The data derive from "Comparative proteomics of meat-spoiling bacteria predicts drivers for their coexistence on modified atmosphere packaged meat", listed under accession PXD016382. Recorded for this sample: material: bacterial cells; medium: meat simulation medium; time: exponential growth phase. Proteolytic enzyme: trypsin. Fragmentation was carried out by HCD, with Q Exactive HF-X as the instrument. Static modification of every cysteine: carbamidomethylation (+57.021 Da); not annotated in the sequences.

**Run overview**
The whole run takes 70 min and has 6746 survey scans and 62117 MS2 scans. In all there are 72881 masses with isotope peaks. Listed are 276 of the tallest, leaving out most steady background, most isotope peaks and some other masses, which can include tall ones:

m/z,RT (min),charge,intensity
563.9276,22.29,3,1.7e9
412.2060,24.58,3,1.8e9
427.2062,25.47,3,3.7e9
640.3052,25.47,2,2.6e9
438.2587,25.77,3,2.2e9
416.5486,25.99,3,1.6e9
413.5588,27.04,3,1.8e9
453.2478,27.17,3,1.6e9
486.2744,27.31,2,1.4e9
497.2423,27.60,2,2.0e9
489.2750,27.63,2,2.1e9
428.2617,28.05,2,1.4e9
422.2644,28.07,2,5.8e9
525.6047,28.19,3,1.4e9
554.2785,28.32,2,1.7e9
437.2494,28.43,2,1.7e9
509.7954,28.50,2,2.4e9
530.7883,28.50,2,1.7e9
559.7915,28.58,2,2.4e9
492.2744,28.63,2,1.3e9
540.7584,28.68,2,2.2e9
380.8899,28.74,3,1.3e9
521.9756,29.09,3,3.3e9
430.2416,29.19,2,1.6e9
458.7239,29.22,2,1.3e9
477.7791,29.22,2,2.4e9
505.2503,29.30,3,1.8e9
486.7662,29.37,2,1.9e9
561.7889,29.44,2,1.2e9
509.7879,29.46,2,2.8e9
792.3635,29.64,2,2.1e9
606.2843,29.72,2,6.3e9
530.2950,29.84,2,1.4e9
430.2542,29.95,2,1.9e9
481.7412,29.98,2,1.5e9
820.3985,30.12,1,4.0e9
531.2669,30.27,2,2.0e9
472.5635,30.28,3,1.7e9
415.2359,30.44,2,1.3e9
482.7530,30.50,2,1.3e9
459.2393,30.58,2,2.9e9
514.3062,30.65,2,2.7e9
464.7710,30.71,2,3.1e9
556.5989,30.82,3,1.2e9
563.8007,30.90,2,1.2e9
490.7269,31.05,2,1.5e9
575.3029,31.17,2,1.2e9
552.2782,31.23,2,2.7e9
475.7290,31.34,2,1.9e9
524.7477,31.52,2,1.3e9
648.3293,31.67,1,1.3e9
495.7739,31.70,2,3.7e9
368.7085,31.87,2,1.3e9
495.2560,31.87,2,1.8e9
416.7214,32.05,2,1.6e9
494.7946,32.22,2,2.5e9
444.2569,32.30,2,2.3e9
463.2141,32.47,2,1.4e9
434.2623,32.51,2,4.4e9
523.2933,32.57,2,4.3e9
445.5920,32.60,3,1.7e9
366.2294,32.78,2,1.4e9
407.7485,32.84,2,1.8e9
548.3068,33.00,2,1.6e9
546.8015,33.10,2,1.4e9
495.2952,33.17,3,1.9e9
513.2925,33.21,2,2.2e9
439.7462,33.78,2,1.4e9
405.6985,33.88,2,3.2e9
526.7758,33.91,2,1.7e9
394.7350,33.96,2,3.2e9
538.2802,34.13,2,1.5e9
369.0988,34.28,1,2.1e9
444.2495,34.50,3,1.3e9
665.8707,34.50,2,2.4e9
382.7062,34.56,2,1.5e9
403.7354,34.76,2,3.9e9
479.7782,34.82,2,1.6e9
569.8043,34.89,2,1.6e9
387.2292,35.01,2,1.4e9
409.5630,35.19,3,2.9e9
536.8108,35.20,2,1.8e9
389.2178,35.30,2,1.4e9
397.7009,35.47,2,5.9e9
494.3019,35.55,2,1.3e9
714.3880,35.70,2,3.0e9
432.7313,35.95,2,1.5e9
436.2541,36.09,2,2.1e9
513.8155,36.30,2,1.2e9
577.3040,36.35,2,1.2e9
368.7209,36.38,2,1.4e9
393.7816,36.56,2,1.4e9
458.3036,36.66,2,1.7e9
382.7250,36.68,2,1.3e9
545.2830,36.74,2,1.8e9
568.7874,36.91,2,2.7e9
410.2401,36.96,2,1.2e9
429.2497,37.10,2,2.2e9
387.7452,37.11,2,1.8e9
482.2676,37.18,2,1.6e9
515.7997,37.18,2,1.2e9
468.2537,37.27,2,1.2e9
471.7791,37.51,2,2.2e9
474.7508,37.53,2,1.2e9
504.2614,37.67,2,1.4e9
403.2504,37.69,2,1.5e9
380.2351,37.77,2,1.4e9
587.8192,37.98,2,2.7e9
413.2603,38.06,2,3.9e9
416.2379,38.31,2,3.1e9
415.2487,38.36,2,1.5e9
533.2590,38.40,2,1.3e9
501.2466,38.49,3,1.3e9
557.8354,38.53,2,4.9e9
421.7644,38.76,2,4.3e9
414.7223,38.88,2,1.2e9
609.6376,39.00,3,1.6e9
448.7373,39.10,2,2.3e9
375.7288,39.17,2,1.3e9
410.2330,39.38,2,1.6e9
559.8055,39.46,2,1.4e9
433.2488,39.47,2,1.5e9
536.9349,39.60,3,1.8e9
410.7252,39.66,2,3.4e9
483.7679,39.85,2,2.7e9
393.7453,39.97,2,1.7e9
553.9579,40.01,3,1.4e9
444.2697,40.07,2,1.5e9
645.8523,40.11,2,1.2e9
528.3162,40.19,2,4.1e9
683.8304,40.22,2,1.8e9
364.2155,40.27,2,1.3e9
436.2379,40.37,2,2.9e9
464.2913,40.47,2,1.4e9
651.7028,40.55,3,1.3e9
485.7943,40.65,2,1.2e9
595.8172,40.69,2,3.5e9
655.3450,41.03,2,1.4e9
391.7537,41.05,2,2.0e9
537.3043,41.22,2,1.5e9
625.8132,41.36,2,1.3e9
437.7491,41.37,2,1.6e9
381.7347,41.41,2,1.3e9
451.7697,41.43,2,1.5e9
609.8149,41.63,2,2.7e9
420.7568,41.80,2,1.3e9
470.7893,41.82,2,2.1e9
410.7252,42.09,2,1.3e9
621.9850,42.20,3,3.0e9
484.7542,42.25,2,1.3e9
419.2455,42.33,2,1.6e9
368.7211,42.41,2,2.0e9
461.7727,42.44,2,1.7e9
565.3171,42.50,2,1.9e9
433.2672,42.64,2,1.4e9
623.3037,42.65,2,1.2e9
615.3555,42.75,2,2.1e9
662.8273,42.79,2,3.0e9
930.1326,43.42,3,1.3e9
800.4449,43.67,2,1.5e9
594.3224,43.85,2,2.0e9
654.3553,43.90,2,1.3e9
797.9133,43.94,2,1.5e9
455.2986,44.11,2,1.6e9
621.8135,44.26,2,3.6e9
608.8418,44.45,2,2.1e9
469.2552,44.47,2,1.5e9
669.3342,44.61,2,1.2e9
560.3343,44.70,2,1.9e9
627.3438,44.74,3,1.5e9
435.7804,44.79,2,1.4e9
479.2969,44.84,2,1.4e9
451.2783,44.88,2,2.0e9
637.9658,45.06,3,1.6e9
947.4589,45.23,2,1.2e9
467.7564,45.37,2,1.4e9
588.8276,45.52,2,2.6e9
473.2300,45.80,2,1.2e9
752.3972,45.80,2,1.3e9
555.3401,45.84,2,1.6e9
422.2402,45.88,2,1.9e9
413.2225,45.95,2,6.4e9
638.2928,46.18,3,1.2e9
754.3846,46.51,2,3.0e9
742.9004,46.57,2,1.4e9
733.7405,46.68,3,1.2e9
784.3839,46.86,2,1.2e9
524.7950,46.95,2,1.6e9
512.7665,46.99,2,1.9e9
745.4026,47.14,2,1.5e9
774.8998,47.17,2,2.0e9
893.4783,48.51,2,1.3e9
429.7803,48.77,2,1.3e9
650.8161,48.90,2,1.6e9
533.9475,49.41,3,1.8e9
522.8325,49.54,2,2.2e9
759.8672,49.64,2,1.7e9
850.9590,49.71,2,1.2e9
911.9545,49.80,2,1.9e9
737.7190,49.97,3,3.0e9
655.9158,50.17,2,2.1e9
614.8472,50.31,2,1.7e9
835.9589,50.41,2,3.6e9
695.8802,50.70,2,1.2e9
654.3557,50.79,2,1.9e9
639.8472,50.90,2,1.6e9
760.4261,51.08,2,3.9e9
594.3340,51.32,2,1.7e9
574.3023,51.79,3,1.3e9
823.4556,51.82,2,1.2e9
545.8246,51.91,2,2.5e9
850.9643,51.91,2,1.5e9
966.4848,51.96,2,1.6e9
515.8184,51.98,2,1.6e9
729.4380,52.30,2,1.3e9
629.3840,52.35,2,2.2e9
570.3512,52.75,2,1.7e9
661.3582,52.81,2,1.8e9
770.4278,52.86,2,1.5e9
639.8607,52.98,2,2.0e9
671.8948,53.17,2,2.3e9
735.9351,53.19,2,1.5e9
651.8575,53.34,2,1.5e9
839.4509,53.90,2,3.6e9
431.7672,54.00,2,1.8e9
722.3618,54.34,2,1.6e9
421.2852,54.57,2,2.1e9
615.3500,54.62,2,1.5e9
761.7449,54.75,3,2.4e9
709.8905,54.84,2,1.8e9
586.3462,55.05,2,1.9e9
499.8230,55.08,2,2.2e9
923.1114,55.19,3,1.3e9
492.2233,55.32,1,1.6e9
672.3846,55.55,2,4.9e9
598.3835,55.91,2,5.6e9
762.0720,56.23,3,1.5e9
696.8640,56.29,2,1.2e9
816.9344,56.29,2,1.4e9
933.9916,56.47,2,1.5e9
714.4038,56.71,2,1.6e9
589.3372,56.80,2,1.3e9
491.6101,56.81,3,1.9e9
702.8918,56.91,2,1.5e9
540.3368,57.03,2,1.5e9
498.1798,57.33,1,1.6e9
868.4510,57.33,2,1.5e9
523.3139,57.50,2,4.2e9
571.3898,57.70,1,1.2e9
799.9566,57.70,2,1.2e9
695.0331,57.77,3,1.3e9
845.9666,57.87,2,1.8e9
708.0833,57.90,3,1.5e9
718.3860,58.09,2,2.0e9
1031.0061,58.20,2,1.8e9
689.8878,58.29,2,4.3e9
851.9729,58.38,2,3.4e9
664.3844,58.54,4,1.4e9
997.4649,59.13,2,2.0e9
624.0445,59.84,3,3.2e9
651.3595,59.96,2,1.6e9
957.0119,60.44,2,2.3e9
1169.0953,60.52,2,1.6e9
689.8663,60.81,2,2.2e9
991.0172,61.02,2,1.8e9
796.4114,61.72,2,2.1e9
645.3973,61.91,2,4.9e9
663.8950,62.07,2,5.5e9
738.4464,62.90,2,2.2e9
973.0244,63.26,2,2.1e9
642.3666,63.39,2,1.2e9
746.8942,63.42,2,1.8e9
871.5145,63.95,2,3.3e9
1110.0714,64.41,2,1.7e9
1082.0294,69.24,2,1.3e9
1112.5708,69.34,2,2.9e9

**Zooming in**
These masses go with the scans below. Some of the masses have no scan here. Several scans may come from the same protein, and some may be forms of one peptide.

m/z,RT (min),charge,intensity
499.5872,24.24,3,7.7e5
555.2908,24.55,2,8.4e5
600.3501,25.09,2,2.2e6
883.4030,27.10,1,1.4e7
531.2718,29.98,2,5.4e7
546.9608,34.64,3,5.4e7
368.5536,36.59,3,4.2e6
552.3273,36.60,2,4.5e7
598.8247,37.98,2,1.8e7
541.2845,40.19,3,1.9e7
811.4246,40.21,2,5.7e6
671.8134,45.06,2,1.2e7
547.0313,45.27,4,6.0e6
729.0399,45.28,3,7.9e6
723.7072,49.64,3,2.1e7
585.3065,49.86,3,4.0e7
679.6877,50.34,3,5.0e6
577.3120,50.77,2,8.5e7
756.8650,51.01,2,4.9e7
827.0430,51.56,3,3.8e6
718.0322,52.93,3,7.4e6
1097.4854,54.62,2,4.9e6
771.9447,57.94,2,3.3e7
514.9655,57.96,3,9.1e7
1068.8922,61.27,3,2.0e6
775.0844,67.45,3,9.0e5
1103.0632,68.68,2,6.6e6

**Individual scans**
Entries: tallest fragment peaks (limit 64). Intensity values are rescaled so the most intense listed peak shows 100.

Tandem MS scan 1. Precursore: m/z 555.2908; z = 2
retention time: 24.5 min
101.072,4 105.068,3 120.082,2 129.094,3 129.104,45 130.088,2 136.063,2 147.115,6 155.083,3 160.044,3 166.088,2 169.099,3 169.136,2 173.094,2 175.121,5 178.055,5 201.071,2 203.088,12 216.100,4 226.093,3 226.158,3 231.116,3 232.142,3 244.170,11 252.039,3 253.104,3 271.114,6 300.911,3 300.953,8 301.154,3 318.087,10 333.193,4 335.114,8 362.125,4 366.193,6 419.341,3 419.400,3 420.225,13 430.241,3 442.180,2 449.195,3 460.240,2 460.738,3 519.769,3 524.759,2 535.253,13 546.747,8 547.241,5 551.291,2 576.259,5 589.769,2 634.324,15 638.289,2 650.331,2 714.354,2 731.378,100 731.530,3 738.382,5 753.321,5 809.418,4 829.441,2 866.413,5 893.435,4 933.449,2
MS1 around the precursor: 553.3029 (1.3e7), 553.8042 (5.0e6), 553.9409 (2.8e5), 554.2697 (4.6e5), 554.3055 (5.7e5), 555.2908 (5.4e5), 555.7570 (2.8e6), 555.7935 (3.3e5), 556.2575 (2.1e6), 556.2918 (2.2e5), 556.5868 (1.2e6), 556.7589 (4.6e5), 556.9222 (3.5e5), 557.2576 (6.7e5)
Putative peptide: ATQAHEDLPK
Reliability: 90%
Source protein: Transcriptional regulatory protein (CKN69_07245, A0A2R8A3S7)
Fragment annotation: 101.072 (imm(Q)), 129.104 (y1-H2O), 130.088 (y1-NH3), 147.115 (y1), 155.083 (b2-H2O), 173.094 (b2), 226.158 (y2-H2O), 244.170 (y2), 301.154 (b3), 460.240 (y8-H2O++), 460.738 (y8-NH3++), 519.769 (y9++), 638.289 (b6), 738.382 (y6), 753.321 (b7), 809.418 (y7), 866.413 (b8)

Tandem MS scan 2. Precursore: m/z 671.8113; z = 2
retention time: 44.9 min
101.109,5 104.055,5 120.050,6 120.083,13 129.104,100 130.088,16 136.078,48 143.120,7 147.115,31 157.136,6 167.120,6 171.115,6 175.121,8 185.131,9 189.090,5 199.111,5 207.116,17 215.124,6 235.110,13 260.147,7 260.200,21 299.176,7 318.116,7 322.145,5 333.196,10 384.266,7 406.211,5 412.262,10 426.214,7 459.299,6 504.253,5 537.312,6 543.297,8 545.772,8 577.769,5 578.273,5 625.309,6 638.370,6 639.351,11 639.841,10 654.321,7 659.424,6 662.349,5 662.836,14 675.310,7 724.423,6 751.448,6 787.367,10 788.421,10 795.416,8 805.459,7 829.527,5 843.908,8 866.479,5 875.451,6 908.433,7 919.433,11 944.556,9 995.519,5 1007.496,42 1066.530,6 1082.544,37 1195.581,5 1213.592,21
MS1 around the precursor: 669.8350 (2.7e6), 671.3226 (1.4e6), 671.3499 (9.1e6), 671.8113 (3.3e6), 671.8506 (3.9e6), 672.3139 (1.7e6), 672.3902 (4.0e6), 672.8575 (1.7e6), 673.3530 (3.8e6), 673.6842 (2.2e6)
Putative peptide: STM(+15.99)PDGLYEWK
Reliability: 99%
Source protein: Ribonucleoside-diphosphate reductase (nrdE, A0AAW8RBX0)
Fragment annotation: 101.109 (imm(K)), 104.055 (imm(M)), 129.104 (y1-H2O), 130.088 (y1-NH3), 136.078 (imm(Y)), 147.115 (y1), 189.090 (b2), 318.116 (b3-H2O), 333.196 (y2), 504.253 (y8++), 545.772 (y9-CH4SO++), 577.769 (y9++), 578.273 (y9++ isotope), 625.309 (y4), 654.321 (b7-CH4SO), 675.310 (internal-PDGLYE), 795.416 (y6), 1007.496 (y8)
Probable co-eluting peptide: KMSEDLTNYLK (2+), giving 260.147 (b2), 260.200 (y2), 537.312 (y4), 751.448 (y6), 866.479 (y7), 919.433 (b8), 995.519 (y8), 1195.581 (b10), 1213.592 (y10)

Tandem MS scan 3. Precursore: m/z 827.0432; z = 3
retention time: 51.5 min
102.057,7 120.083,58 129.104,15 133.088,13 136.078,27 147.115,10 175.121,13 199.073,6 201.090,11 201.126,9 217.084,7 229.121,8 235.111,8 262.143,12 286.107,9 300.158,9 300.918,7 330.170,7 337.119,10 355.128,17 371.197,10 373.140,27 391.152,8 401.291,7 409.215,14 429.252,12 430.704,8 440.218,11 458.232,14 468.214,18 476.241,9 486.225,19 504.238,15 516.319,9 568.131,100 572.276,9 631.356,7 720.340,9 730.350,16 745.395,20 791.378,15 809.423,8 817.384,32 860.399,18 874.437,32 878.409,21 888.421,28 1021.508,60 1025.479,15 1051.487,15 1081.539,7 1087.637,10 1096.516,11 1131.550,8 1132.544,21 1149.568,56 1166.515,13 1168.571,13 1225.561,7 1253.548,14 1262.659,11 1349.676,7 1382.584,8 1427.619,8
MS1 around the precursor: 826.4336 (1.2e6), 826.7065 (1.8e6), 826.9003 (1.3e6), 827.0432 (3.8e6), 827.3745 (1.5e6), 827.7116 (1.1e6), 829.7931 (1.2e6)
Putative peptide: ERGETFASFAESDYASGTYFDK isolated at M+1
Reliability: 99%
Source protein: Ribonucleoside-diphosphate reductase (nrdE, A0AAW8RBX0)
Fragment annotation: 102.057 (a1), 120.083 (imm(F)), 129.104 (y1-H2O), 136.078 (imm(Y)), 147.115 (y1), 262.143 (y2), 409.215 (y3), 430.704 (b8-H2O++), 504.238 (b9-H2O++), 572.276 (y4), 720.340 (b6), 730.350 (y6), 791.378 (b7), 817.384 (y7), 860.399 (b8-H2O), 878.409 (b8), 888.421 (y8), 1025.479 (b9), 1051.487 (y9), 1096.516 (b10), 1166.515 (y10), 1225.561 (b11), 1253.548 (y11), 1382.584 (y12), 1427.619 (b13)

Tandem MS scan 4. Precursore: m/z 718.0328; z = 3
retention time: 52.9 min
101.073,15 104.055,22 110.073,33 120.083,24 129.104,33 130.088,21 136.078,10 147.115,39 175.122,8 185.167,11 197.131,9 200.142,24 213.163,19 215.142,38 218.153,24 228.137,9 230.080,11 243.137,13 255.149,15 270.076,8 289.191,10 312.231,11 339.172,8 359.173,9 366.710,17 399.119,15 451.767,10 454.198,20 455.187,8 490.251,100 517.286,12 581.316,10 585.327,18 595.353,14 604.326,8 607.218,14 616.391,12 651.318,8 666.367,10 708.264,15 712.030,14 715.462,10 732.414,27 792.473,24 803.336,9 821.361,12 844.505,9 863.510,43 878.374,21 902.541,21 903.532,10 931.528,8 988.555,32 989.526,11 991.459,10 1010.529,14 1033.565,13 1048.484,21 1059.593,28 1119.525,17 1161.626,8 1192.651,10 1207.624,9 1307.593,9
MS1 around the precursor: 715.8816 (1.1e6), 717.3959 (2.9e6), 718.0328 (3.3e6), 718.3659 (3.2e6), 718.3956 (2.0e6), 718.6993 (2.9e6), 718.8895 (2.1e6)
Putative peptide: GN(-17.03)DEAHTIGLGAMGLHTYLAK
Reliability: 70%
Also possible: anything else 30%
Source protein: Ribonucleoside-diphosphate reductase (nrdE, A0AAW8RBX0), if the peptide is right
Fragment annotation: 104.055 (imm(M)), 110.073 (imm(H)), 129.104 (y1-H2O), 130.088 (y1-NH3), 136.078 (imm(Y)), 147.115 (y1), 200.142 (y2-H2O), 218.153 (y2), 228.137 (internal-GLG), 270.076 (b3), 366.710 (y6++), 399.119 (b4), 451.767 (y8++), 517.286 (y9++), 581.316 (y11++), 595.353 (y5), 607.218 (b6), 666.367 (y13++), 708.264 (b7), 712.030 (p-H2O+++), 732.414 (y6), 803.336 (b8-H2O), 821.361 (b8), 878.374 (b9), 991.459 (b10), 1033.565 (y9), 1048.484 (b11), 1119.525 (b12), 1161.626 (y11), 1307.593 (b14)

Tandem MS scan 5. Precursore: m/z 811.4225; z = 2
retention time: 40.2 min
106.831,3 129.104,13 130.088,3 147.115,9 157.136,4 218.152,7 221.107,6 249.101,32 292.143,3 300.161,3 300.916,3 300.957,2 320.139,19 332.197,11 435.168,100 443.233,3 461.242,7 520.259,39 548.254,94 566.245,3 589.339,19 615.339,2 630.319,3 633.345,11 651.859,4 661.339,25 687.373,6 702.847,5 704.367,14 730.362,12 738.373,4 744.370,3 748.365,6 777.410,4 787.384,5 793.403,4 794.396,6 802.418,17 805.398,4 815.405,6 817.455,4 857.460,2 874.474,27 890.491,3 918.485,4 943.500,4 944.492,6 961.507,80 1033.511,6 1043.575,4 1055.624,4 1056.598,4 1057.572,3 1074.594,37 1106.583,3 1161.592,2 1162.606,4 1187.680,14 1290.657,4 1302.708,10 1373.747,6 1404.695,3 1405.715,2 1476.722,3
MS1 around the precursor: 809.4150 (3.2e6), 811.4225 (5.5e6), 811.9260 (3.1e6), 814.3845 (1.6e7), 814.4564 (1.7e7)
Putative peptide: (-17.03)-QHADLISGIDKENAK
Reliability: 99%
Source protein: Nucleotide-binding protein CKN69_10690 (CKN69_10690, A0A2R8A173)
Fragment annotation: 129.104 (y1-H2O), 130.088 (y1-NH3), 147.115 (y1), 218.152 (y2), 221.107 (a2), 249.101 (b2), 292.143 (a3), 300.161 (internal-ADL), 320.139 (b3), 332.197 (y3), 435.168 (b4), 443.233 (y4-H2O), 461.242 (y4), 520.259 (a5), 548.254 (b5), 589.339 (y5), 633.345 (a6), 651.859 (y12++), 661.339 (b6), 687.373 (y13++), 702.847 (b13++), 704.367 (y6), 730.362 (b7-H2O), 738.373 (b14++), 748.365 (b7), 787.384 (b8-H2O), 802.418 (p-H2O++), 805.398 (b8), 817.455 (y7), 874.474 (y8), 890.491 (a9), 918.485 (b9), 943.500 (y9-H2O), 961.507 (y9), 1033.511 (b10), 1057.572 (y10-NH3), 1074.594 (y10), 1187.680 (y11), 1290.657 (b12), 1302.708 (y12), 1373.747 (y13), 1404.695 (b13)

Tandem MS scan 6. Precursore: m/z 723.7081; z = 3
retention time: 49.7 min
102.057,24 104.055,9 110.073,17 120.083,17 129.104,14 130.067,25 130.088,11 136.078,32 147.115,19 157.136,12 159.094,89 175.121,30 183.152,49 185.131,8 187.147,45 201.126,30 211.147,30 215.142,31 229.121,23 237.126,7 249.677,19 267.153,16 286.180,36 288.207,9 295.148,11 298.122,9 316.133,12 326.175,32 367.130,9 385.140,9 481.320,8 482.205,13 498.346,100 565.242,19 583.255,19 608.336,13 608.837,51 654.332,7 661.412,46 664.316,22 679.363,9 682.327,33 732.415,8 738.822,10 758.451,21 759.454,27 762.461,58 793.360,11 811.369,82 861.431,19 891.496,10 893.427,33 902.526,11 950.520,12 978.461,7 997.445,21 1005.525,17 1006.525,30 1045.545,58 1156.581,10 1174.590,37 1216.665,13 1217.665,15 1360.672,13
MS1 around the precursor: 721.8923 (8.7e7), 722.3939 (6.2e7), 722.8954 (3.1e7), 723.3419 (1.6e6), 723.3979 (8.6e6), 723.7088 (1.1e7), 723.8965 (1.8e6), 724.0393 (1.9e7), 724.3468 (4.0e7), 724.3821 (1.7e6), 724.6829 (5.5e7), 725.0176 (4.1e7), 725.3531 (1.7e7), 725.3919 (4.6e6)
Putative peptide: GNDEAHTIGLGAMGLHTYLAK
Reliability: 60%
Also possible: anything else 40%
Source protein: Ribonucleoside-diphosphate reductase (nrdE, A0AAW8RBX0), if the peptide is right
Fragment annotation: 104.055 (imm(M)), 110.073 (imm(H)), 130.088 (y1-NH3), 136.078 (imm(Y)), 147.115 (y1), 201.126 (y2-NH3), 732.415 (y6), 902.526 (y8)

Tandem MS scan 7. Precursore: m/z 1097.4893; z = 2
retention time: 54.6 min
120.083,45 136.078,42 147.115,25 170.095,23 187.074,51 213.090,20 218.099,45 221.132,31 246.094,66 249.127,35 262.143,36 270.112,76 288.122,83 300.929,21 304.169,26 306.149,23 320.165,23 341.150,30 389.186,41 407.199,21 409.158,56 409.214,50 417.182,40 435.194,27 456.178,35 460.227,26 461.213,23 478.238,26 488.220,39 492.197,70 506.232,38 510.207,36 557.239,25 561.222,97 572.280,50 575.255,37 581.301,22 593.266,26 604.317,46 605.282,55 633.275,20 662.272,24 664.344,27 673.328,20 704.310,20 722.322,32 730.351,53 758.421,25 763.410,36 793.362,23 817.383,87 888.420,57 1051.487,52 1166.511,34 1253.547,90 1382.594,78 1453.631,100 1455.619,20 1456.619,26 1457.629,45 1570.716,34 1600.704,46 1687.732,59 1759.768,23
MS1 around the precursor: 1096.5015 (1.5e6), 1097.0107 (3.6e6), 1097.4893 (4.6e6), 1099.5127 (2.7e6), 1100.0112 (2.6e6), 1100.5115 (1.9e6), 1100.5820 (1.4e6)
Putative peptide: GETFASFAESDYASGTYFDK isolated at M+1
Reliability: 99%
Source protein: Ribonucleoside-diphosphate reductase (nrdE, A0AAW8RBX0)
Fragment annotation: 120.083 (imm(F)), 136.078 (imm(Y)), 147.115 (y1), 187.074 (b2), 221.132 (internal-TF-CO), 249.127 (internal-TF), 262.143 (y2), 270.112 (b3-H2O), 288.122 (b3), 306.149 (internal-FAS), 320.165 (internal-TFA), 407.199 (a4), 409.214 (y3), 417.182 (b4-H2O), 435.194 (b4), 478.238 (a5), 488.220 (b5-H2O), 506.232 (b5), 572.280 (y4), 575.255 (b6-H2O), 593.266 (b6), 673.328 (y5), 722.322 (b7-H2O), 730.351 (y6), 793.362 (b8-H2O), 817.383 (y7), 888.420 (y8), 1051.487 (y9), 1166.511 (y10), 1253.547 (y11), 1382.594 (y12), 1453.631 (y13), 1600.704 (y14), 1687.732 (y15)

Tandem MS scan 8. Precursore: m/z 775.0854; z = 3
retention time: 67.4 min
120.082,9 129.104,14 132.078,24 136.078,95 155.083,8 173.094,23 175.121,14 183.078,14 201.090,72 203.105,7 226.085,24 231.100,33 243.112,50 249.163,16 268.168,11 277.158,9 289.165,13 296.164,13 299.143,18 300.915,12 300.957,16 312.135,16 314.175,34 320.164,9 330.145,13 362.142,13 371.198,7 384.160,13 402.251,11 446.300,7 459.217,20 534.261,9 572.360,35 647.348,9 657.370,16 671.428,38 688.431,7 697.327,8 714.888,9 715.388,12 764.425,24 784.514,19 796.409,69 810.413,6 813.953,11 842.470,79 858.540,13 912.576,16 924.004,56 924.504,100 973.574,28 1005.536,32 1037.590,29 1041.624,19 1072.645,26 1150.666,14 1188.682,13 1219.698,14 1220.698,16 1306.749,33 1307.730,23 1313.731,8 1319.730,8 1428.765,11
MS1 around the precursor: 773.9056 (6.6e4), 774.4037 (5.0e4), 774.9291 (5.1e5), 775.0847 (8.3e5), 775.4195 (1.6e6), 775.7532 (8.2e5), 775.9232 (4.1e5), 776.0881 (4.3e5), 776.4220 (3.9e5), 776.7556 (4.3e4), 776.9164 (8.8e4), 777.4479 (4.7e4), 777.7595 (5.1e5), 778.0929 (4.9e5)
Putative peptide: EAIYYGVVDYLIKPFTFER
Reliability: 99%
Source protein: Transcriptional regulatory protein (CKN69_07245, A0A2R8A3S7)
Fragment annotation: 120.082 (imm(F)), 136.078 (imm(Y)), 173.094 (a2), 175.121 (y1), 183.078 (b2-H2O), 201.090 (b2), 249.163 (internal-IY-CO), 277.158 (internal-IY), 296.164 (b3-H2O), 314.175 (b3), 320.164 (internal-YGV), 371.198 (internal-GVVD), 384.160 (internal-YYG), 657.370 (y10++), 697.327 (b6), 714.888 (y11++), 715.388 (y11++ isotope), 764.425 (y12++), 796.409 (y6), 813.953 (y13++), 842.470 (y14++), 924.004 (y15++), 924.504 (y7), 1005.536 (y16++), 1037.590 (y8), 1150.666 (y9), 1313.731 (y10), 1428.765 (y11)
Probable co-eluting peptide: TEMFEQIVGLLGGR (2+), giving 231.100 (b2), 289.165 (y3), 362.142 (b3), 402.251 (y4), 572.360 (y6), 671.428 (y7), 784.514 (y8), 912.576 (y9), 1041.624 (y10), 1188.682 (y11), 1319.730 (y12)

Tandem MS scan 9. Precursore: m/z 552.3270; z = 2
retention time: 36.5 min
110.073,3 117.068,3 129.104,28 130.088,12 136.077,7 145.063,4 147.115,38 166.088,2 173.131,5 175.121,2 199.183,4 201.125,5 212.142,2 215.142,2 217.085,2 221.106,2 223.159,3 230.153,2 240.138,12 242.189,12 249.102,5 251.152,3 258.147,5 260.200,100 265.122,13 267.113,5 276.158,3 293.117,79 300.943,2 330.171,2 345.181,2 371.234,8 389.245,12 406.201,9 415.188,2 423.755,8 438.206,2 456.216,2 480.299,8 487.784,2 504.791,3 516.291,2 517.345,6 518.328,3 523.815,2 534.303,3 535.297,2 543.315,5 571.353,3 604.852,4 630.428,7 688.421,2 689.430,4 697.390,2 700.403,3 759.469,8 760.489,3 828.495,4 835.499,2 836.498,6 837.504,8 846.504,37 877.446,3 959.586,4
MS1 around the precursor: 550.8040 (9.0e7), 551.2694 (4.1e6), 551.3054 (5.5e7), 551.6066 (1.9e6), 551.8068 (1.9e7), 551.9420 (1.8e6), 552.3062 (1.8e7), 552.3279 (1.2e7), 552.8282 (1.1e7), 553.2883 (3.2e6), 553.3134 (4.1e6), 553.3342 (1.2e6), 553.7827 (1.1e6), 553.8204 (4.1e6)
Putative peptide: GSISEIKLEK
Reliability: 99%
Source protein: Nucleotide-binding protein CKN69_10690 (CKN69_10690, A0A2R8A173)
Fragment annotation: 117.068 (a2), 129.104 (y1-H2O), 130.088 (y1-NH3), 145.063 (b2), 147.115 (y1), 230.153 (a3), 240.138 (b3-H2O), 258.147 (b3), 276.158 (y2), 330.171 (internal-ISE), 345.181 (b4), 371.234 (y3-H2O), 389.245 (y3), 423.755 (y7++), 456.216 (b5-H2O), 480.299 (y8++), 517.345 (y4), 523.815 (y9++), 543.315 (p-H2O++), 630.428 (y5), 697.390 (b7-H2O), 759.469 (y6), 828.495 (b8), 846.504 (y7), 959.586 (y8)

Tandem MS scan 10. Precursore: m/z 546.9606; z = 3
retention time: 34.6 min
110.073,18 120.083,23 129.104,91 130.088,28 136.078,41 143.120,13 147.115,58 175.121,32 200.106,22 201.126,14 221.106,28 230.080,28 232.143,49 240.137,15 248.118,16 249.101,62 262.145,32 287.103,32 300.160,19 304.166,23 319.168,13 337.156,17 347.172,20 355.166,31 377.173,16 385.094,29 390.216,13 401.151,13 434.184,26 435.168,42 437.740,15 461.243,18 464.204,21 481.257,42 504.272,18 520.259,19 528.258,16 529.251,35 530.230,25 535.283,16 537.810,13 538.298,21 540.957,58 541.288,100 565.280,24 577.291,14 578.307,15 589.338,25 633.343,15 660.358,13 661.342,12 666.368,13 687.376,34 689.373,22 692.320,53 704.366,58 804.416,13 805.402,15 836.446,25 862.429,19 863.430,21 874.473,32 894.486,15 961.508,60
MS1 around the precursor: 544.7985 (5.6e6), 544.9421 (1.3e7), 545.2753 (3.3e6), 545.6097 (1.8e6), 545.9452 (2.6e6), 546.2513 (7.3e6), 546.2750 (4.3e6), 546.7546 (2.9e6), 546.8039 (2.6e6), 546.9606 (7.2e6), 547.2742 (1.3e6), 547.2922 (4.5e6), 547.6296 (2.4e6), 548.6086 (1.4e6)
Against scan 5, the neutral mass is about 17.03 Da heavier. Recurring here: scan 5's y1, y4, y5, y6, y8, y9 and y13++. Shifted by that mass: that scan's b5 to 565.280.
Putative peptide: QHADLISGIDKENAK
Reliability: 99%
Source protein: Nucleotide-binding protein CKN69_10690 (CKN69_10690, A0A2R8A173)
Fragment annotation: 110.073 (imm(H)), 129.104 (y1-H2O), 130.088 (y1-NH3), 147.115 (y1), 201.126 (y2-NH3), 248.118 (b2-H2O), 249.101 (b2-NH3), 300.160 (internal-ADL), 434.184 (b4-H2O), 435.168 (b4-NH3), 437.740 (y8++), 461.243 (y4), 481.257 (y9++), 504.272 (y14+++), 540.957 (p-H2O+++), 541.288 (p-NH3+++), 565.280 (b5), 589.338 (y5), 660.358 (b6-H2O), 661.342 (b6-NH3), 687.376 (y13++), 704.366 (y6), 804.416 (b8-H2O), 874.473 (y8), 961.508 (y9)

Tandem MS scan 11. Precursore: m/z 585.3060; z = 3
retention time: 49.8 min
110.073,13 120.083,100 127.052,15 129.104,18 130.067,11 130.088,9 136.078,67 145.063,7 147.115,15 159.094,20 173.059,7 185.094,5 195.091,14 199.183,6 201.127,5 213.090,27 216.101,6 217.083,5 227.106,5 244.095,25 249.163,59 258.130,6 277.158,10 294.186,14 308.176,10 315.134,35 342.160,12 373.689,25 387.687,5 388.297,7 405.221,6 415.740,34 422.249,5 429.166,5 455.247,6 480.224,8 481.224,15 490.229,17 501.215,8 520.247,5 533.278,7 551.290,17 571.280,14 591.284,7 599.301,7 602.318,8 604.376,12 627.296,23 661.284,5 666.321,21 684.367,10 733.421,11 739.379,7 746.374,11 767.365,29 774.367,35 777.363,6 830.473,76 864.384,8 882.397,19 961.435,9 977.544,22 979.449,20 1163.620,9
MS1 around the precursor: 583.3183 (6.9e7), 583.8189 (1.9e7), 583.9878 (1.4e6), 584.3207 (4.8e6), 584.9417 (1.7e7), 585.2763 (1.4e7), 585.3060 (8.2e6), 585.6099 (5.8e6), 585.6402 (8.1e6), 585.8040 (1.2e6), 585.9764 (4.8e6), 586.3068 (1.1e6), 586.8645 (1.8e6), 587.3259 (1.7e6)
Putative peptide: YINEAWFPETDKIK
Reliability: 99%
Source protein: Ribonucleoside-diphosphate reductase (nrdE, A0AAW8RBX0)
Fragment annotation: 120.083 (imm(F)), 129.104 (y1-H2O), 130.088 (y1-NH3), 136.078 (imm(Y)), 147.115 (y1), 159.094 (imm(W)), 216.101 (internal-NE-CO), 217.083 (internal-TD), 227.106 (internal-PE), 244.095 (internal-NE), 249.163 (a2), 277.158 (b2), 315.134 (internal-NEA), 388.297 (y3), 415.740 (y7++), 501.215 (internal-NEAW), 520.247 (b4), 571.280 (internal-PETDK), 591.284 (b5), 604.376 (y5), 684.367 (internal-PETDKI), 733.421 (y6), 739.379 (y12++), 777.363 (b6), 830.473 (y7), 977.544 (y8), 1163.620 (y9)

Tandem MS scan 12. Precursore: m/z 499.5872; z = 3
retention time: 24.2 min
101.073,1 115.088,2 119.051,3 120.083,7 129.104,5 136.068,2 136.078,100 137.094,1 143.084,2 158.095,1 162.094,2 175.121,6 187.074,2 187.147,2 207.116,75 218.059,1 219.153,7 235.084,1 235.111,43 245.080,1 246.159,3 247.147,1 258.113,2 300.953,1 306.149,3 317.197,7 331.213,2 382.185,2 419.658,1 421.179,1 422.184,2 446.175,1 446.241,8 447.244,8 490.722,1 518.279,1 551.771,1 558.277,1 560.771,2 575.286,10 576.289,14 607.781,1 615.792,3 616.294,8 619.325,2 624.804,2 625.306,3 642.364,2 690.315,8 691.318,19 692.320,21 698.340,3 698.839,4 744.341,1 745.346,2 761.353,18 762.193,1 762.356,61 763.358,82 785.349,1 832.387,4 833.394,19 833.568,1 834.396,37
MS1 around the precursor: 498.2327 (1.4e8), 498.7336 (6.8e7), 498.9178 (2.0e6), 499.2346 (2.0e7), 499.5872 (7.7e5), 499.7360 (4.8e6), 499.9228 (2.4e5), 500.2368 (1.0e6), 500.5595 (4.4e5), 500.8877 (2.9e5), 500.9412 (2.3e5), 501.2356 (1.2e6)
Putative peptide: VFQEDEKTNQTR isolated at M+2
Reliability: 75%
Also possible: anything else 25%
Source protein: Transcriptional regulatory protein (CKN69_07245, A0A2R8A3S7), if the peptide is right
Fragment annotation: 101.073 (imm(Q)), 120.083 (imm(F)), 158.095 (y1-NH3), 175.121 (y1), 219.153 (a2), 247.147 (b2), 518.279 (y4), 551.771 (y9-H2O++), 560.771 (y9++), 615.792 (y10-H2O++), 616.294 (y10-NH3++), 619.325 (y5), 624.804 (y10++), 625.306 (y10++ isotope), 698.340 (y11++), 698.839 (y11++ isotope)

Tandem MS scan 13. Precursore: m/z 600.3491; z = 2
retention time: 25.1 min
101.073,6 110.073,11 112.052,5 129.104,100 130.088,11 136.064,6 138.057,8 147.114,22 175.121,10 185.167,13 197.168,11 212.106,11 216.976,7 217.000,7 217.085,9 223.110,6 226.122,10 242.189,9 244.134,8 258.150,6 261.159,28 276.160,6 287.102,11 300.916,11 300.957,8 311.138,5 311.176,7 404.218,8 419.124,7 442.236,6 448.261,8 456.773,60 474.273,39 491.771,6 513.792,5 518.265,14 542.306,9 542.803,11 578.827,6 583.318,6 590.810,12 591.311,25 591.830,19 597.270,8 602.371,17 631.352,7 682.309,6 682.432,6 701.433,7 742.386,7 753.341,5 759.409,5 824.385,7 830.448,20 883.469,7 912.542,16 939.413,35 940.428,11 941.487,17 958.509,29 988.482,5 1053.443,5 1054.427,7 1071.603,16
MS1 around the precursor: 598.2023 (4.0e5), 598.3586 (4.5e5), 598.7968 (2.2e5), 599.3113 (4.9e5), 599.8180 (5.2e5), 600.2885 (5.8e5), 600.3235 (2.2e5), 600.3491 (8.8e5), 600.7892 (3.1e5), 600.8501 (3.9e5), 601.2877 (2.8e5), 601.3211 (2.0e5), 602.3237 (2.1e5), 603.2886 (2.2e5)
Putative peptide: KIQAQINQEK
Reliability: 99%
Source protein: Transcriptional regulatory protein (CKN69_07245, A0A2R8A3S7)
Fragment annotation: 101.073 (imm(Q)), 129.104 (y1-H2O), 130.088 (y1-NH3), 147.114 (y1), 242.189 (b2), 258.150 (y2-H2O), 276.160 (y2), 404.218 (y3), 518.265 (y4), 591.830 (p-NH3++), 631.352 (y5), 682.432 (b6), 742.386 (y6-NH3), 759.409 (y6), 830.448 (y7), 941.487 (y8-NH3), 958.509 (y8), 1071.603 (y9)

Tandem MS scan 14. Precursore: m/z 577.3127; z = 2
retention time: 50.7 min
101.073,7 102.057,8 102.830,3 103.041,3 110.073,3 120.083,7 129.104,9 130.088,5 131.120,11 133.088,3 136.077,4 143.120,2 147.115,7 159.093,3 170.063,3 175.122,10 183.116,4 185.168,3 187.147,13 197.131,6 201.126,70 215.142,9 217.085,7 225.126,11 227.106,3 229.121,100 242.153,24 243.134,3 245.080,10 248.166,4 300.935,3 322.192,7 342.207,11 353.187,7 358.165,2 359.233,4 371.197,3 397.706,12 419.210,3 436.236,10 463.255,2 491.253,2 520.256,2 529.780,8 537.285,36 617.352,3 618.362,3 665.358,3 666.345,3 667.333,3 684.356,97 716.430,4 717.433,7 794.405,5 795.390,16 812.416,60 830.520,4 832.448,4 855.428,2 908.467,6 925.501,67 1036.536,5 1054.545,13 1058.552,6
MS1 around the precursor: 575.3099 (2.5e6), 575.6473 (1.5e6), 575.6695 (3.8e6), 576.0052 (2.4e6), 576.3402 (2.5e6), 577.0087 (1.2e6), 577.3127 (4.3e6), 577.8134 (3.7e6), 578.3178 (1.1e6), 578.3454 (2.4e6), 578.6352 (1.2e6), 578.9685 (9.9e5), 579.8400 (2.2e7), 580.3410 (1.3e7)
Putative peptide: VELQFTNFR
Reliability: 99%
Source protein: Nucleotide-binding protein CKN69_10690 (CKN69_10690, A0A2R8A173)
Fragment annotation: 101.073 (imm(Q)), 102.057 (imm(E)), 120.083 (imm(F)), 175.122 (y1), 201.126 (a2), 229.121 (b2), 242.153 (internal-LQ), 322.192 (y2), 342.207 (b3), 353.187 (internal-ELQ-H2O), 371.197 (internal-ELQ), 397.706 (y6-H2O++), 419.210 (y3-NH3), 436.236 (y3), 463.255 (y7++), 520.256 (y4-NH3), 537.285 (y4), 666.345 (y5-H2O), 667.333 (y5-NH3), 684.356 (y5), 794.405 (y6-H2O), 795.390 (y6-NH3), 812.416 (y6), 908.467 (y7-NH3), 925.501 (y7), 1036.536 (y8-H2O), 1054.545 (y8)

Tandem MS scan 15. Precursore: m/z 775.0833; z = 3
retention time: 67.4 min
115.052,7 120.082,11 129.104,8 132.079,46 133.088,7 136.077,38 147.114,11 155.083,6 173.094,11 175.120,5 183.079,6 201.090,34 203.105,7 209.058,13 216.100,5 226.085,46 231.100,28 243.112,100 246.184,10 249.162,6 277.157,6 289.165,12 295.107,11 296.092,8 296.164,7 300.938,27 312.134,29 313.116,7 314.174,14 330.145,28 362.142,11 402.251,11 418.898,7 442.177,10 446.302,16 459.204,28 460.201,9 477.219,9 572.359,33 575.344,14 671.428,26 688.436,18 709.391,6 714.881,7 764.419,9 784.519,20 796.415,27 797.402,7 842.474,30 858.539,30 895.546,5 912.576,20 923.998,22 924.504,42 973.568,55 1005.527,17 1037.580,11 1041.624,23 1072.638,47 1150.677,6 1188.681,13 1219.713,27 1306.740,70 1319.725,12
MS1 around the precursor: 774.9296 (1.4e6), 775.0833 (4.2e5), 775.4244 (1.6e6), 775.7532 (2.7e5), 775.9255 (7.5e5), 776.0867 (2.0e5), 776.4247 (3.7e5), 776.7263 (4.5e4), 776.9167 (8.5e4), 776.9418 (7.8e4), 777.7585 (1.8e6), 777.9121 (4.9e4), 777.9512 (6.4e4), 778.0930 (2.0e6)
Same precursor as scan 8 and at about the same time. Shared peaks include that scan's y6, y7, y8, y9, y11++, y14++, y15++ and y16++.
Putative peptide: EAIYYGVVDYLIKPFTFER
Reliability: 99%
Source protein: Transcriptional regulatory protein (CKN69_07245, A0A2R8A3S7)
Fragment annotation: 120.082 (imm(F)), 136.077 (imm(Y)), 173.094 (a2), 175.120 (y1), 183.079 (b2-H2O), 201.090 (b2), 296.164 (b3-H2O), 314.174 (b3), 714.881 (y11++), 764.419 (b13++), 796.415 (y6), 842.474 (y14++), 923.998 (y15++), 924.504 (y7), 1005.527 (y16++), 1037.580 (y8), 1150.677 (y9)
Probable co-eluting peptide: TEMFEQIVGLLGGR (2+), giving 231.100 (b2), 289.165 (y3), 362.142 (b3), 402.251 (y4), 572.359 (y6), 671.428 (y7), 912.576 (y9), 1188.681 (y11), 1319.725 (y12)

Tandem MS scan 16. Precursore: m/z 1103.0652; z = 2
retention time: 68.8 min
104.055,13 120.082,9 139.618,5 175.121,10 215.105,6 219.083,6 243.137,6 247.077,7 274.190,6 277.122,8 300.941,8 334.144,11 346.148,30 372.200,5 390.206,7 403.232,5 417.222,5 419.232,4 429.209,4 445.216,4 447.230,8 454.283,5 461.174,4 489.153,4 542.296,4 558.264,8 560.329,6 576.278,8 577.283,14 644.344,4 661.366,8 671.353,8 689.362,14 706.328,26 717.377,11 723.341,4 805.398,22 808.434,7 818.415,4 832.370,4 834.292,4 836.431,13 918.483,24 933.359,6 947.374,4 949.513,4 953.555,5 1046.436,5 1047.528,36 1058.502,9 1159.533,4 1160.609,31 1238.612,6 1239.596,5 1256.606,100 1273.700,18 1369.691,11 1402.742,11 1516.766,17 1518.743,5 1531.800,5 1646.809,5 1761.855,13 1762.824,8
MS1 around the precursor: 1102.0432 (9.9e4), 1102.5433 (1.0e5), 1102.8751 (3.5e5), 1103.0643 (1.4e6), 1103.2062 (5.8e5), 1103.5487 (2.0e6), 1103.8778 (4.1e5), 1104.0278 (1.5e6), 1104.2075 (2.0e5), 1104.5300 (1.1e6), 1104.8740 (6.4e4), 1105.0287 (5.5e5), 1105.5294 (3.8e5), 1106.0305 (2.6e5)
Putative peptide: ELFEGIFIPTPEDWENLR
Reliability: 99%
Source protein: Ribonucleoside-diphosphate reductase (nrdE, A0AAW8RBX0)
Fragment annotation: 120.082 (imm(F)), 175.121 (y1), 243.137 (b2), 334.144 (internal-FEG), 372.200 (b3-H2O), 390.206 (b3), 447.230 (internal-LFEG), 558.264 (b5-H2O), 576.278 (b5), 661.366 (a6), 671.353 (b6-H2O), 689.362 (b6), 717.377 (y5), 808.434 (a7), 818.415 (b7-H2O), 836.431 (b7), 949.513 (b8), 1058.502 (y8), 1256.606 (y10), 1369.691 (y11), 1516.766 (y12)

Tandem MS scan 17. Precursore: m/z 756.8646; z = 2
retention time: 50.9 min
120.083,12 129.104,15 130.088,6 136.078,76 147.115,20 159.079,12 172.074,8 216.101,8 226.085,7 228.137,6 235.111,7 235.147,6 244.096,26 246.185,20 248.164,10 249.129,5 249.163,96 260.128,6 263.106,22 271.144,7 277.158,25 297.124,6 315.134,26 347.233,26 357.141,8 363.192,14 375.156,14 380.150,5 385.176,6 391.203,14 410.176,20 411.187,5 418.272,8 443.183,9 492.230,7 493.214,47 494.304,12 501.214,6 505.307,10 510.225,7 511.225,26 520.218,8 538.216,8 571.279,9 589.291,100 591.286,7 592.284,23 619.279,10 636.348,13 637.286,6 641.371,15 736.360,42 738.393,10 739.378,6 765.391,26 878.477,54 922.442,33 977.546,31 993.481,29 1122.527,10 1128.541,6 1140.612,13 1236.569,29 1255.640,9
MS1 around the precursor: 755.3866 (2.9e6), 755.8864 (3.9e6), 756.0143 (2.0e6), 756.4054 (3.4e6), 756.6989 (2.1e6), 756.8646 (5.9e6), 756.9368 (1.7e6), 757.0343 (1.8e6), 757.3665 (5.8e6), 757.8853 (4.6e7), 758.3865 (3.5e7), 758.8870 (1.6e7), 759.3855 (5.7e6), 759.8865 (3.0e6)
Against scan 11, the neutral mass is about 241.18 Da lighter. Shared peaks include scan 11's b2, b5 and y1. Moved by the same mass: scan 11's y5 to 363.192 (y3 here), y7 to 589.291 (y5 here), y8 to 736.360 (y6 here), y9 to 922.442 (y7 here).
Putative peptide: YINEAWFPETDK
Reliability: 99%
Source protein: Ribonucleoside-diphosphate reductase (nrdE, A0AAW8RBX0)
Fragment annotation: 120.083 (imm(F)), 129.104 (y1-H2O), 130.088 (y1-NH3), 136.078 (imm(Y)), 147.115 (y1), 216.101 (internal-NE-CO), 226.085 (internal-NE-H2O), 228.137 (internal-IN), 244.096 (internal-NE), 249.163 (a2), 277.158 (b2), 297.124 (internal-NEA-H2O), 315.134 (internal-NEA), 363.192 (y3), 391.203 (b3), 443.183 (internal-PETD), 501.214 (internal-NEAW), 571.279 (y5-H2O), 589.291 (y5), 591.286 (b5), 736.360 (y6), 922.442 (y7), 993.481 (y8), 1122.527 (y9), 1236.569 (y10)

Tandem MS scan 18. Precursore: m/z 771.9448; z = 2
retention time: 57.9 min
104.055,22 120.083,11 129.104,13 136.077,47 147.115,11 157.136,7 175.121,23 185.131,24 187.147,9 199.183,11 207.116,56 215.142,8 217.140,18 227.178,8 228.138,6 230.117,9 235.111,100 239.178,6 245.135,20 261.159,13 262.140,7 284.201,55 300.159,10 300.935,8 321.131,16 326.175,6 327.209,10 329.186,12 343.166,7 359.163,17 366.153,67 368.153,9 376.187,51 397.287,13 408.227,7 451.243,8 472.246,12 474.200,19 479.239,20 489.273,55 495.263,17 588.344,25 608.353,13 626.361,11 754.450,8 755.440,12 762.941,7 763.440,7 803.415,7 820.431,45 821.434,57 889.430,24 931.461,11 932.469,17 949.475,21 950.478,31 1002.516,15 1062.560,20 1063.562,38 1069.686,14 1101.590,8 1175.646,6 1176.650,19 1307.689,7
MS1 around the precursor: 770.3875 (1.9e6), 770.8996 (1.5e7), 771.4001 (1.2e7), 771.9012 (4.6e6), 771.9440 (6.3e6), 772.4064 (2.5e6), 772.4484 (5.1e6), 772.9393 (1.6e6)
Putative peptide: SRDDLQQVISLLR
Reliability: 90%
Source protein: Nucleotide-binding protein CKN69_10690 (CKN69_10690, A0A2R8A173)
Fragment annotation: 175.121 (y1), 359.163 (b3), 474.200 (b4), 762.941 (p-H2O++), 763.440 (p-H2O++ isotope), 1069.686 (y9)

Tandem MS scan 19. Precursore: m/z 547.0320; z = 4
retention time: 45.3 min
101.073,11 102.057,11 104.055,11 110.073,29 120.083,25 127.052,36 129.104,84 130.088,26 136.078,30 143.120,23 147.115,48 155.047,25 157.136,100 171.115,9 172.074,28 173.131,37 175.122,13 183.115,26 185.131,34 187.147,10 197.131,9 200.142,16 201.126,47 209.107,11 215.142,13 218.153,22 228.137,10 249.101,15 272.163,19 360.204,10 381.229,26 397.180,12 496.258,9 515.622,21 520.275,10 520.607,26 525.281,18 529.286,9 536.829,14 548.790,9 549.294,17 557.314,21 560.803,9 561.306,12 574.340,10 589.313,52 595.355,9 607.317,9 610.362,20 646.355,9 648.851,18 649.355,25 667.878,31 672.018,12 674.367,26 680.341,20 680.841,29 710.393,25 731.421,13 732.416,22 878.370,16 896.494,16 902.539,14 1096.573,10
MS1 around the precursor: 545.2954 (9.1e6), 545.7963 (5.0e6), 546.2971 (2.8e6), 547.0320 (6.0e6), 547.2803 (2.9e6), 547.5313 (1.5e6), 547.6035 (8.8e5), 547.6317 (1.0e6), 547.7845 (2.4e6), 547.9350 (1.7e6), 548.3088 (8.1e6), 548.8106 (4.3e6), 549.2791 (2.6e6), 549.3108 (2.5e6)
Putative peptide: GNDEAHTIGLGAM(+15.99)GLHTYLAK
Reliability: 90%
Source protein: Ribonucleoside-diphosphate reductase (nrdE, A0AAW8RBX0)
Fragment annotation: 102.057 (imm(E)), 104.055 (imm(M)), 110.073 (imm(H)), 129.104 (y1-H2O), 130.088 (y1-NH3), 136.078 (imm(Y)), 147.115 (y1), 155.047 (b2-NH3), 172.074 (b2), 200.142 (y2-H2O), 201.126 (y2-NH3), 218.153 (y2), 228.137 (internal-GLG), 272.163 (internal-TIG), 525.281 (y9++), 557.314 (y11-CH4SO++), 560.803 (y10++), 589.313 (y11++), 595.355 (y5), 672.018 (y19+++), 674.367 (y13++), 680.341 (b20+++), 732.416 (y6), 878.370 (b9-NH3)

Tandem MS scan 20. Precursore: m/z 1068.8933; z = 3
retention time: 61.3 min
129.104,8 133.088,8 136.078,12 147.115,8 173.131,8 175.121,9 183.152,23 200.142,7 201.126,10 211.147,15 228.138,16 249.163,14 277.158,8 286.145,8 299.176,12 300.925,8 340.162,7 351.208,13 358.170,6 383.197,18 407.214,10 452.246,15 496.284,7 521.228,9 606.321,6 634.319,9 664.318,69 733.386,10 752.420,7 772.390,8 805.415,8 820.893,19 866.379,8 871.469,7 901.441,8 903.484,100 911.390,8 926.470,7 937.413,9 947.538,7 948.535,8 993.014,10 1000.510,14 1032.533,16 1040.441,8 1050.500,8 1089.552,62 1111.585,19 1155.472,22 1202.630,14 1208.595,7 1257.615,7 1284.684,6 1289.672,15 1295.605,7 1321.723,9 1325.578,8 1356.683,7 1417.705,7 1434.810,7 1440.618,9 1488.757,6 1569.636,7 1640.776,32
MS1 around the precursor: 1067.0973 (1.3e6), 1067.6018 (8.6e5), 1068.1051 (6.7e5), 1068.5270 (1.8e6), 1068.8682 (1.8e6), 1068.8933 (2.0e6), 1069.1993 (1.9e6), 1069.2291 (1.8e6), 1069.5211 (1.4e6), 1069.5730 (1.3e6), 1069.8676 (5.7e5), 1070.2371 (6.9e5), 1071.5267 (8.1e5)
Putative peptide: unidentified

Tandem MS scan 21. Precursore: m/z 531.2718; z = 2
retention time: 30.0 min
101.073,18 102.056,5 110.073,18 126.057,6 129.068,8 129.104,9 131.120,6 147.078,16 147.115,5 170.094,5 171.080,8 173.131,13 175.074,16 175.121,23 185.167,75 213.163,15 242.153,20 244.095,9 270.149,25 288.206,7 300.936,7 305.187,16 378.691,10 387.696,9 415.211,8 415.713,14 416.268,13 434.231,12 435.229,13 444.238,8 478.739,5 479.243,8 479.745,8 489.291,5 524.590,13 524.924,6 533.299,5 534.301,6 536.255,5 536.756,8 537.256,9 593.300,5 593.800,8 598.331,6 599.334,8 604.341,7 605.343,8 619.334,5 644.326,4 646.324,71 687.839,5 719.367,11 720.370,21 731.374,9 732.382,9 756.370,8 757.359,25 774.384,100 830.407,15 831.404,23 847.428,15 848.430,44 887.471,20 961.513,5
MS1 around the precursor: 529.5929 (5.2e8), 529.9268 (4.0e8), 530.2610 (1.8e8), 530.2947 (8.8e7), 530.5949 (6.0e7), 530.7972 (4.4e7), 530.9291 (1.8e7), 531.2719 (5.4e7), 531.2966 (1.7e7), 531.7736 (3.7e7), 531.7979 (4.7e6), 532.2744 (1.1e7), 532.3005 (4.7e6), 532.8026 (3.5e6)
Putative peptide: SSIQDDQIR
Reliability: 99%
Source protein: Nucleotide-binding protein CKN69_10690 (CKN69_10690, A0A2R8A173)
Fragment annotation: 101.073 (imm(Q)), 147.078 (a2), 175.074 (b2), 175.121 (y1), 242.153 (internal-IQ), 244.095 (internal-QD), 270.149 (b3-H2O), 288.206 (y2), 378.691 (y6-H2O++), 387.696 (y6++), 416.268 (y3), 435.229 (y7-H2O++), 444.238 (y7++), 479.243 (y8-NH3++), 479.745 (y8-NH3++ isotope), 646.324 (y5), 756.370 (y6-H2O), 757.359 (y6-NH3), 774.384 (y6), 887.471 (y7)
Probable co-eluting peptide: VIQDAVEGTK (2+), giving 147.115 (y1), 213.163 (b2), 305.187 (y3), 434.231 (y4), 533.299 (y5), 604.341 (y6), 719.367 (y7), 847.428 (y8)

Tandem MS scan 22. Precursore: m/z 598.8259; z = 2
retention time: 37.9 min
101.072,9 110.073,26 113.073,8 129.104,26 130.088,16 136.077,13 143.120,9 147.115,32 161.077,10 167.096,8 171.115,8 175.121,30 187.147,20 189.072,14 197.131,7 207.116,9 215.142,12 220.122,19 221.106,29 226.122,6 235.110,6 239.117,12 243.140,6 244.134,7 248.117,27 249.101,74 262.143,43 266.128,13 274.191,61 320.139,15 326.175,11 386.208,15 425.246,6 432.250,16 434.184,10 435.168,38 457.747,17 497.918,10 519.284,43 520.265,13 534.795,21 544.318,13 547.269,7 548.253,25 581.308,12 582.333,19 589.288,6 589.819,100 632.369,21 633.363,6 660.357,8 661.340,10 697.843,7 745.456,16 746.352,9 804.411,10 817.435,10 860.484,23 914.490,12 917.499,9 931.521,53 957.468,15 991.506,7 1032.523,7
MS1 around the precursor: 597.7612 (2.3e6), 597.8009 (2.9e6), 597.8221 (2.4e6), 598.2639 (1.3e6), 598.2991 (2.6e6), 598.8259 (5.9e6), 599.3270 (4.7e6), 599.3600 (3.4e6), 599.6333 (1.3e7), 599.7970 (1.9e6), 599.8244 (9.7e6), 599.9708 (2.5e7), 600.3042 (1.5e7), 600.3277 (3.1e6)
Relative to scan 10, this peptide measures about 442.22 Da lighter. Recurring here: scan 10's y1. Shifted by that mass: that scan's y6 to 262.143 (y2 here), y8 to 432.250 (y4 here), y9 to 519.284 (y5 here).
Putative peptide: QHADLISGIDK
Reliability: 99%
Source protein: Nucleotide-binding protein CKN69_10690 (CKN69_10690, A0A2R8A173)
Fragment annotation: 101.072 (a1), 110.073 (imm(H)), 129.104 (y1-H2O), 130.088 (y1-NH3), 143.120 (internal-GI-CO), 147.115 (y1), 171.115 (internal-GI), 244.134 (y2-H2O), 248.117 (b2-H2O), 249.101 (b2-NH3), 262.143 (y2), 266.128 (b2), 320.139 (b3-NH3), 432.250 (y4), 434.184 (b4-H2O), 435.168 (b4-NH3), 457.747 (y9-NH3++), 519.284 (y5), 534.795 (y10++), 547.269 (b5-H2O), 548.253 (b5-NH3), 589.819 (p-H2O++), 632.369 (y6), 660.357 (b6-H2O), 661.340 (b6-NH3), 745.456 (y7), 804.411 (b8-H2O), 860.484 (y8), 914.490 (y9-NH3), 917.499 (b9-H2O), 931.521 (y9), 1032.523 (b10-H2O)

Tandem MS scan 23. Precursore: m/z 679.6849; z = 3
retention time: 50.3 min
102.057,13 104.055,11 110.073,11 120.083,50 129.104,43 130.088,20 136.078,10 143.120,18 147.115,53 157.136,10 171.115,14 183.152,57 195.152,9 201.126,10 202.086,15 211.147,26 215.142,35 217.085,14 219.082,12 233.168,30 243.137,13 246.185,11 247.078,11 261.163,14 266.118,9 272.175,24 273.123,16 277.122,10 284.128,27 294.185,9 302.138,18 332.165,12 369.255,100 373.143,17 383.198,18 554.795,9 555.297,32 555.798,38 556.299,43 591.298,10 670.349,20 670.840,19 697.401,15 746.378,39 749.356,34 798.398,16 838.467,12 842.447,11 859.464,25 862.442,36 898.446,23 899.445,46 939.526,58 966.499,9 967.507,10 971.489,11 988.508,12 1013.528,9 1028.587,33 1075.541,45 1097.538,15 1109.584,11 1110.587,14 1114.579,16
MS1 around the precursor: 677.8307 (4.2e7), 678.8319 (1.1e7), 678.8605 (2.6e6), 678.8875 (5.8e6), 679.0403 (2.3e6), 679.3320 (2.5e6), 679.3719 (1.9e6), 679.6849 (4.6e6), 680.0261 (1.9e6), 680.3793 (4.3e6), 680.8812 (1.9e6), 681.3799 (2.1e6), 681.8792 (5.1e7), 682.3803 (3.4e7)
Putative peptide: AKEASFDIVSEINQEEVK isolated at M+1
Reliability: 90%
Source protein: Nucleotide-binding protein CKN69_10690 (CKN69_10690, A0A2R8A173)
Fragment annotation: 102.057 (imm(E)), 120.083 (imm(F)), 129.104 (y1-H2O), 130.088 (y1-NH3), 147.115 (y1), 246.185 (y2), 383.198 (b4-NH3), 746.378 (y6), 749.356 (b7), 859.464 (y7), 862.442 (b8), 971.489 (y8-NH3), 988.508 (y8), 1075.541 (y9)

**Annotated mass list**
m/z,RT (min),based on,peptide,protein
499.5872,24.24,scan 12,VFQEDEKTNQTR isolated at M+2 (uncertain),"Transcriptional regulatory protein (A0A2R8A3S7), if the peptide is right"
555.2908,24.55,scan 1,ATQAHEDLPK,Transcriptional regulatory protein (A0A2R8A3S7)
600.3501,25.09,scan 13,KIQAQINQEK,Transcriptional regulatory protein (A0A2R8A3S7)
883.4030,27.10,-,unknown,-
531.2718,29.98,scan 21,SSIQDDQIR,Nucleotide-binding protein CKN69_10690 (A0A2R8A173)
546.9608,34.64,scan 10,QHADLISGIDKENAK,Nucleotide-binding protein CKN69_10690 (A0A2R8A173)
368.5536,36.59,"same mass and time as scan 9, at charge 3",GSISEIKLEK,Nucleotide-binding protein CKN69_10690 (A0A2R8A173)
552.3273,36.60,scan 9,GSISEIKLEK,Nucleotide-binding protein CKN69_10690 (A0A2R8A173)
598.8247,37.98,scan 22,QHADLISGIDK,Nucleotide-binding protein CKN69_10690 (A0A2R8A173)
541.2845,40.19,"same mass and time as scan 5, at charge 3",(-17.03)-QHADLISGIDKENAK,Nucleotide-binding protein CKN69_10690 (A0A2R8A173)
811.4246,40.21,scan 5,(-17.03)-QHADLISGIDKENAK,Nucleotide-binding protein CKN69_10690 (A0A2R8A173)
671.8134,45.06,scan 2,STM(+15.99)PDGLYEWK,nrdE
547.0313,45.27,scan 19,GNDEAHTIGLGAM(+15.99)GLHTYLAK,nrdE
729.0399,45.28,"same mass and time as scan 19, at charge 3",GNDEAHTIGLGAM(+15.99)GLHTYLAK,nrdE
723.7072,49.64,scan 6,GNDEAHTIGLGAMGLHTYLAK (uncertain),"nrdE, if the peptide is right"
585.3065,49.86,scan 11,YINEAWFPETDKIK,nrdE
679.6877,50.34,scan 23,AKEASFDIVSEINQEEVK isolated at M+1,Nucleotide-binding protein CKN69_10690 (A0A2R8A173)
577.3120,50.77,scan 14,VELQFTNFR,Nucleotide-binding protein CKN69_10690 (A0A2R8A173)
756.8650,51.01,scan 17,YINEAWFPETDK,nrdE
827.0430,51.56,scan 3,ERGETFASFAESDYASGTYFDK isolated at M+1,nrdE
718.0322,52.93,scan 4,GN(-17.03)DEAHTIGLGAMGLHTYLAK (uncertain),"nrdE, if the peptide is right"
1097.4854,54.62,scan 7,GETFASFAESDYASGTYFDK isolated at M+1,nrdE
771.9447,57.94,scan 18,SRDDLQQVISLLR,Nucleotide-binding protein CKN69_10690 (A0A2R8A173)
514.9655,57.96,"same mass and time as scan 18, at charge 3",SRDDLQQVISLLR,Nucleotide-binding protein CKN69_10690 (A0A2R8A173)
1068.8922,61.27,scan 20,unknown,-
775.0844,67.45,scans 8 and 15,EAIYYGVVDYLIKPFTFER,Transcriptional regulatory protein (A0A2R8A3S7)
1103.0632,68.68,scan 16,ELFEGIFIPTPEDWENLR,nrdE

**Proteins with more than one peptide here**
- Scans 1, 8, 13 and 15: 3 peptides of Transcriptional regulatory protein (CKN69_07245, A0A2R8A3S7). These scans cover residues 92-110, 150-159 and 168-177 of its 239 residues. Scan 12 may belong here too.
- Scans 2, 3, 7, 11, 16, 17 and 19: 7 peptides of Ribonucleoside-diphosphate reductase (nrdE, A0AAW8RBX0). These scans cover residues 458-478, 513-566 and 665-675 of its 723 residues. Scans 4 and 6 may belong here too.
- Scans 5, 9, 10, 14, 18, 21, 22 and 23: 7 peptides of Nucleotide-binding protein CKN69_10690 (CKN69_10690, A0A2R8A173). These scans cover residues 2-19, 37-46, 95-109, 124-132, 137-149 and 155-163 of its 163 residues.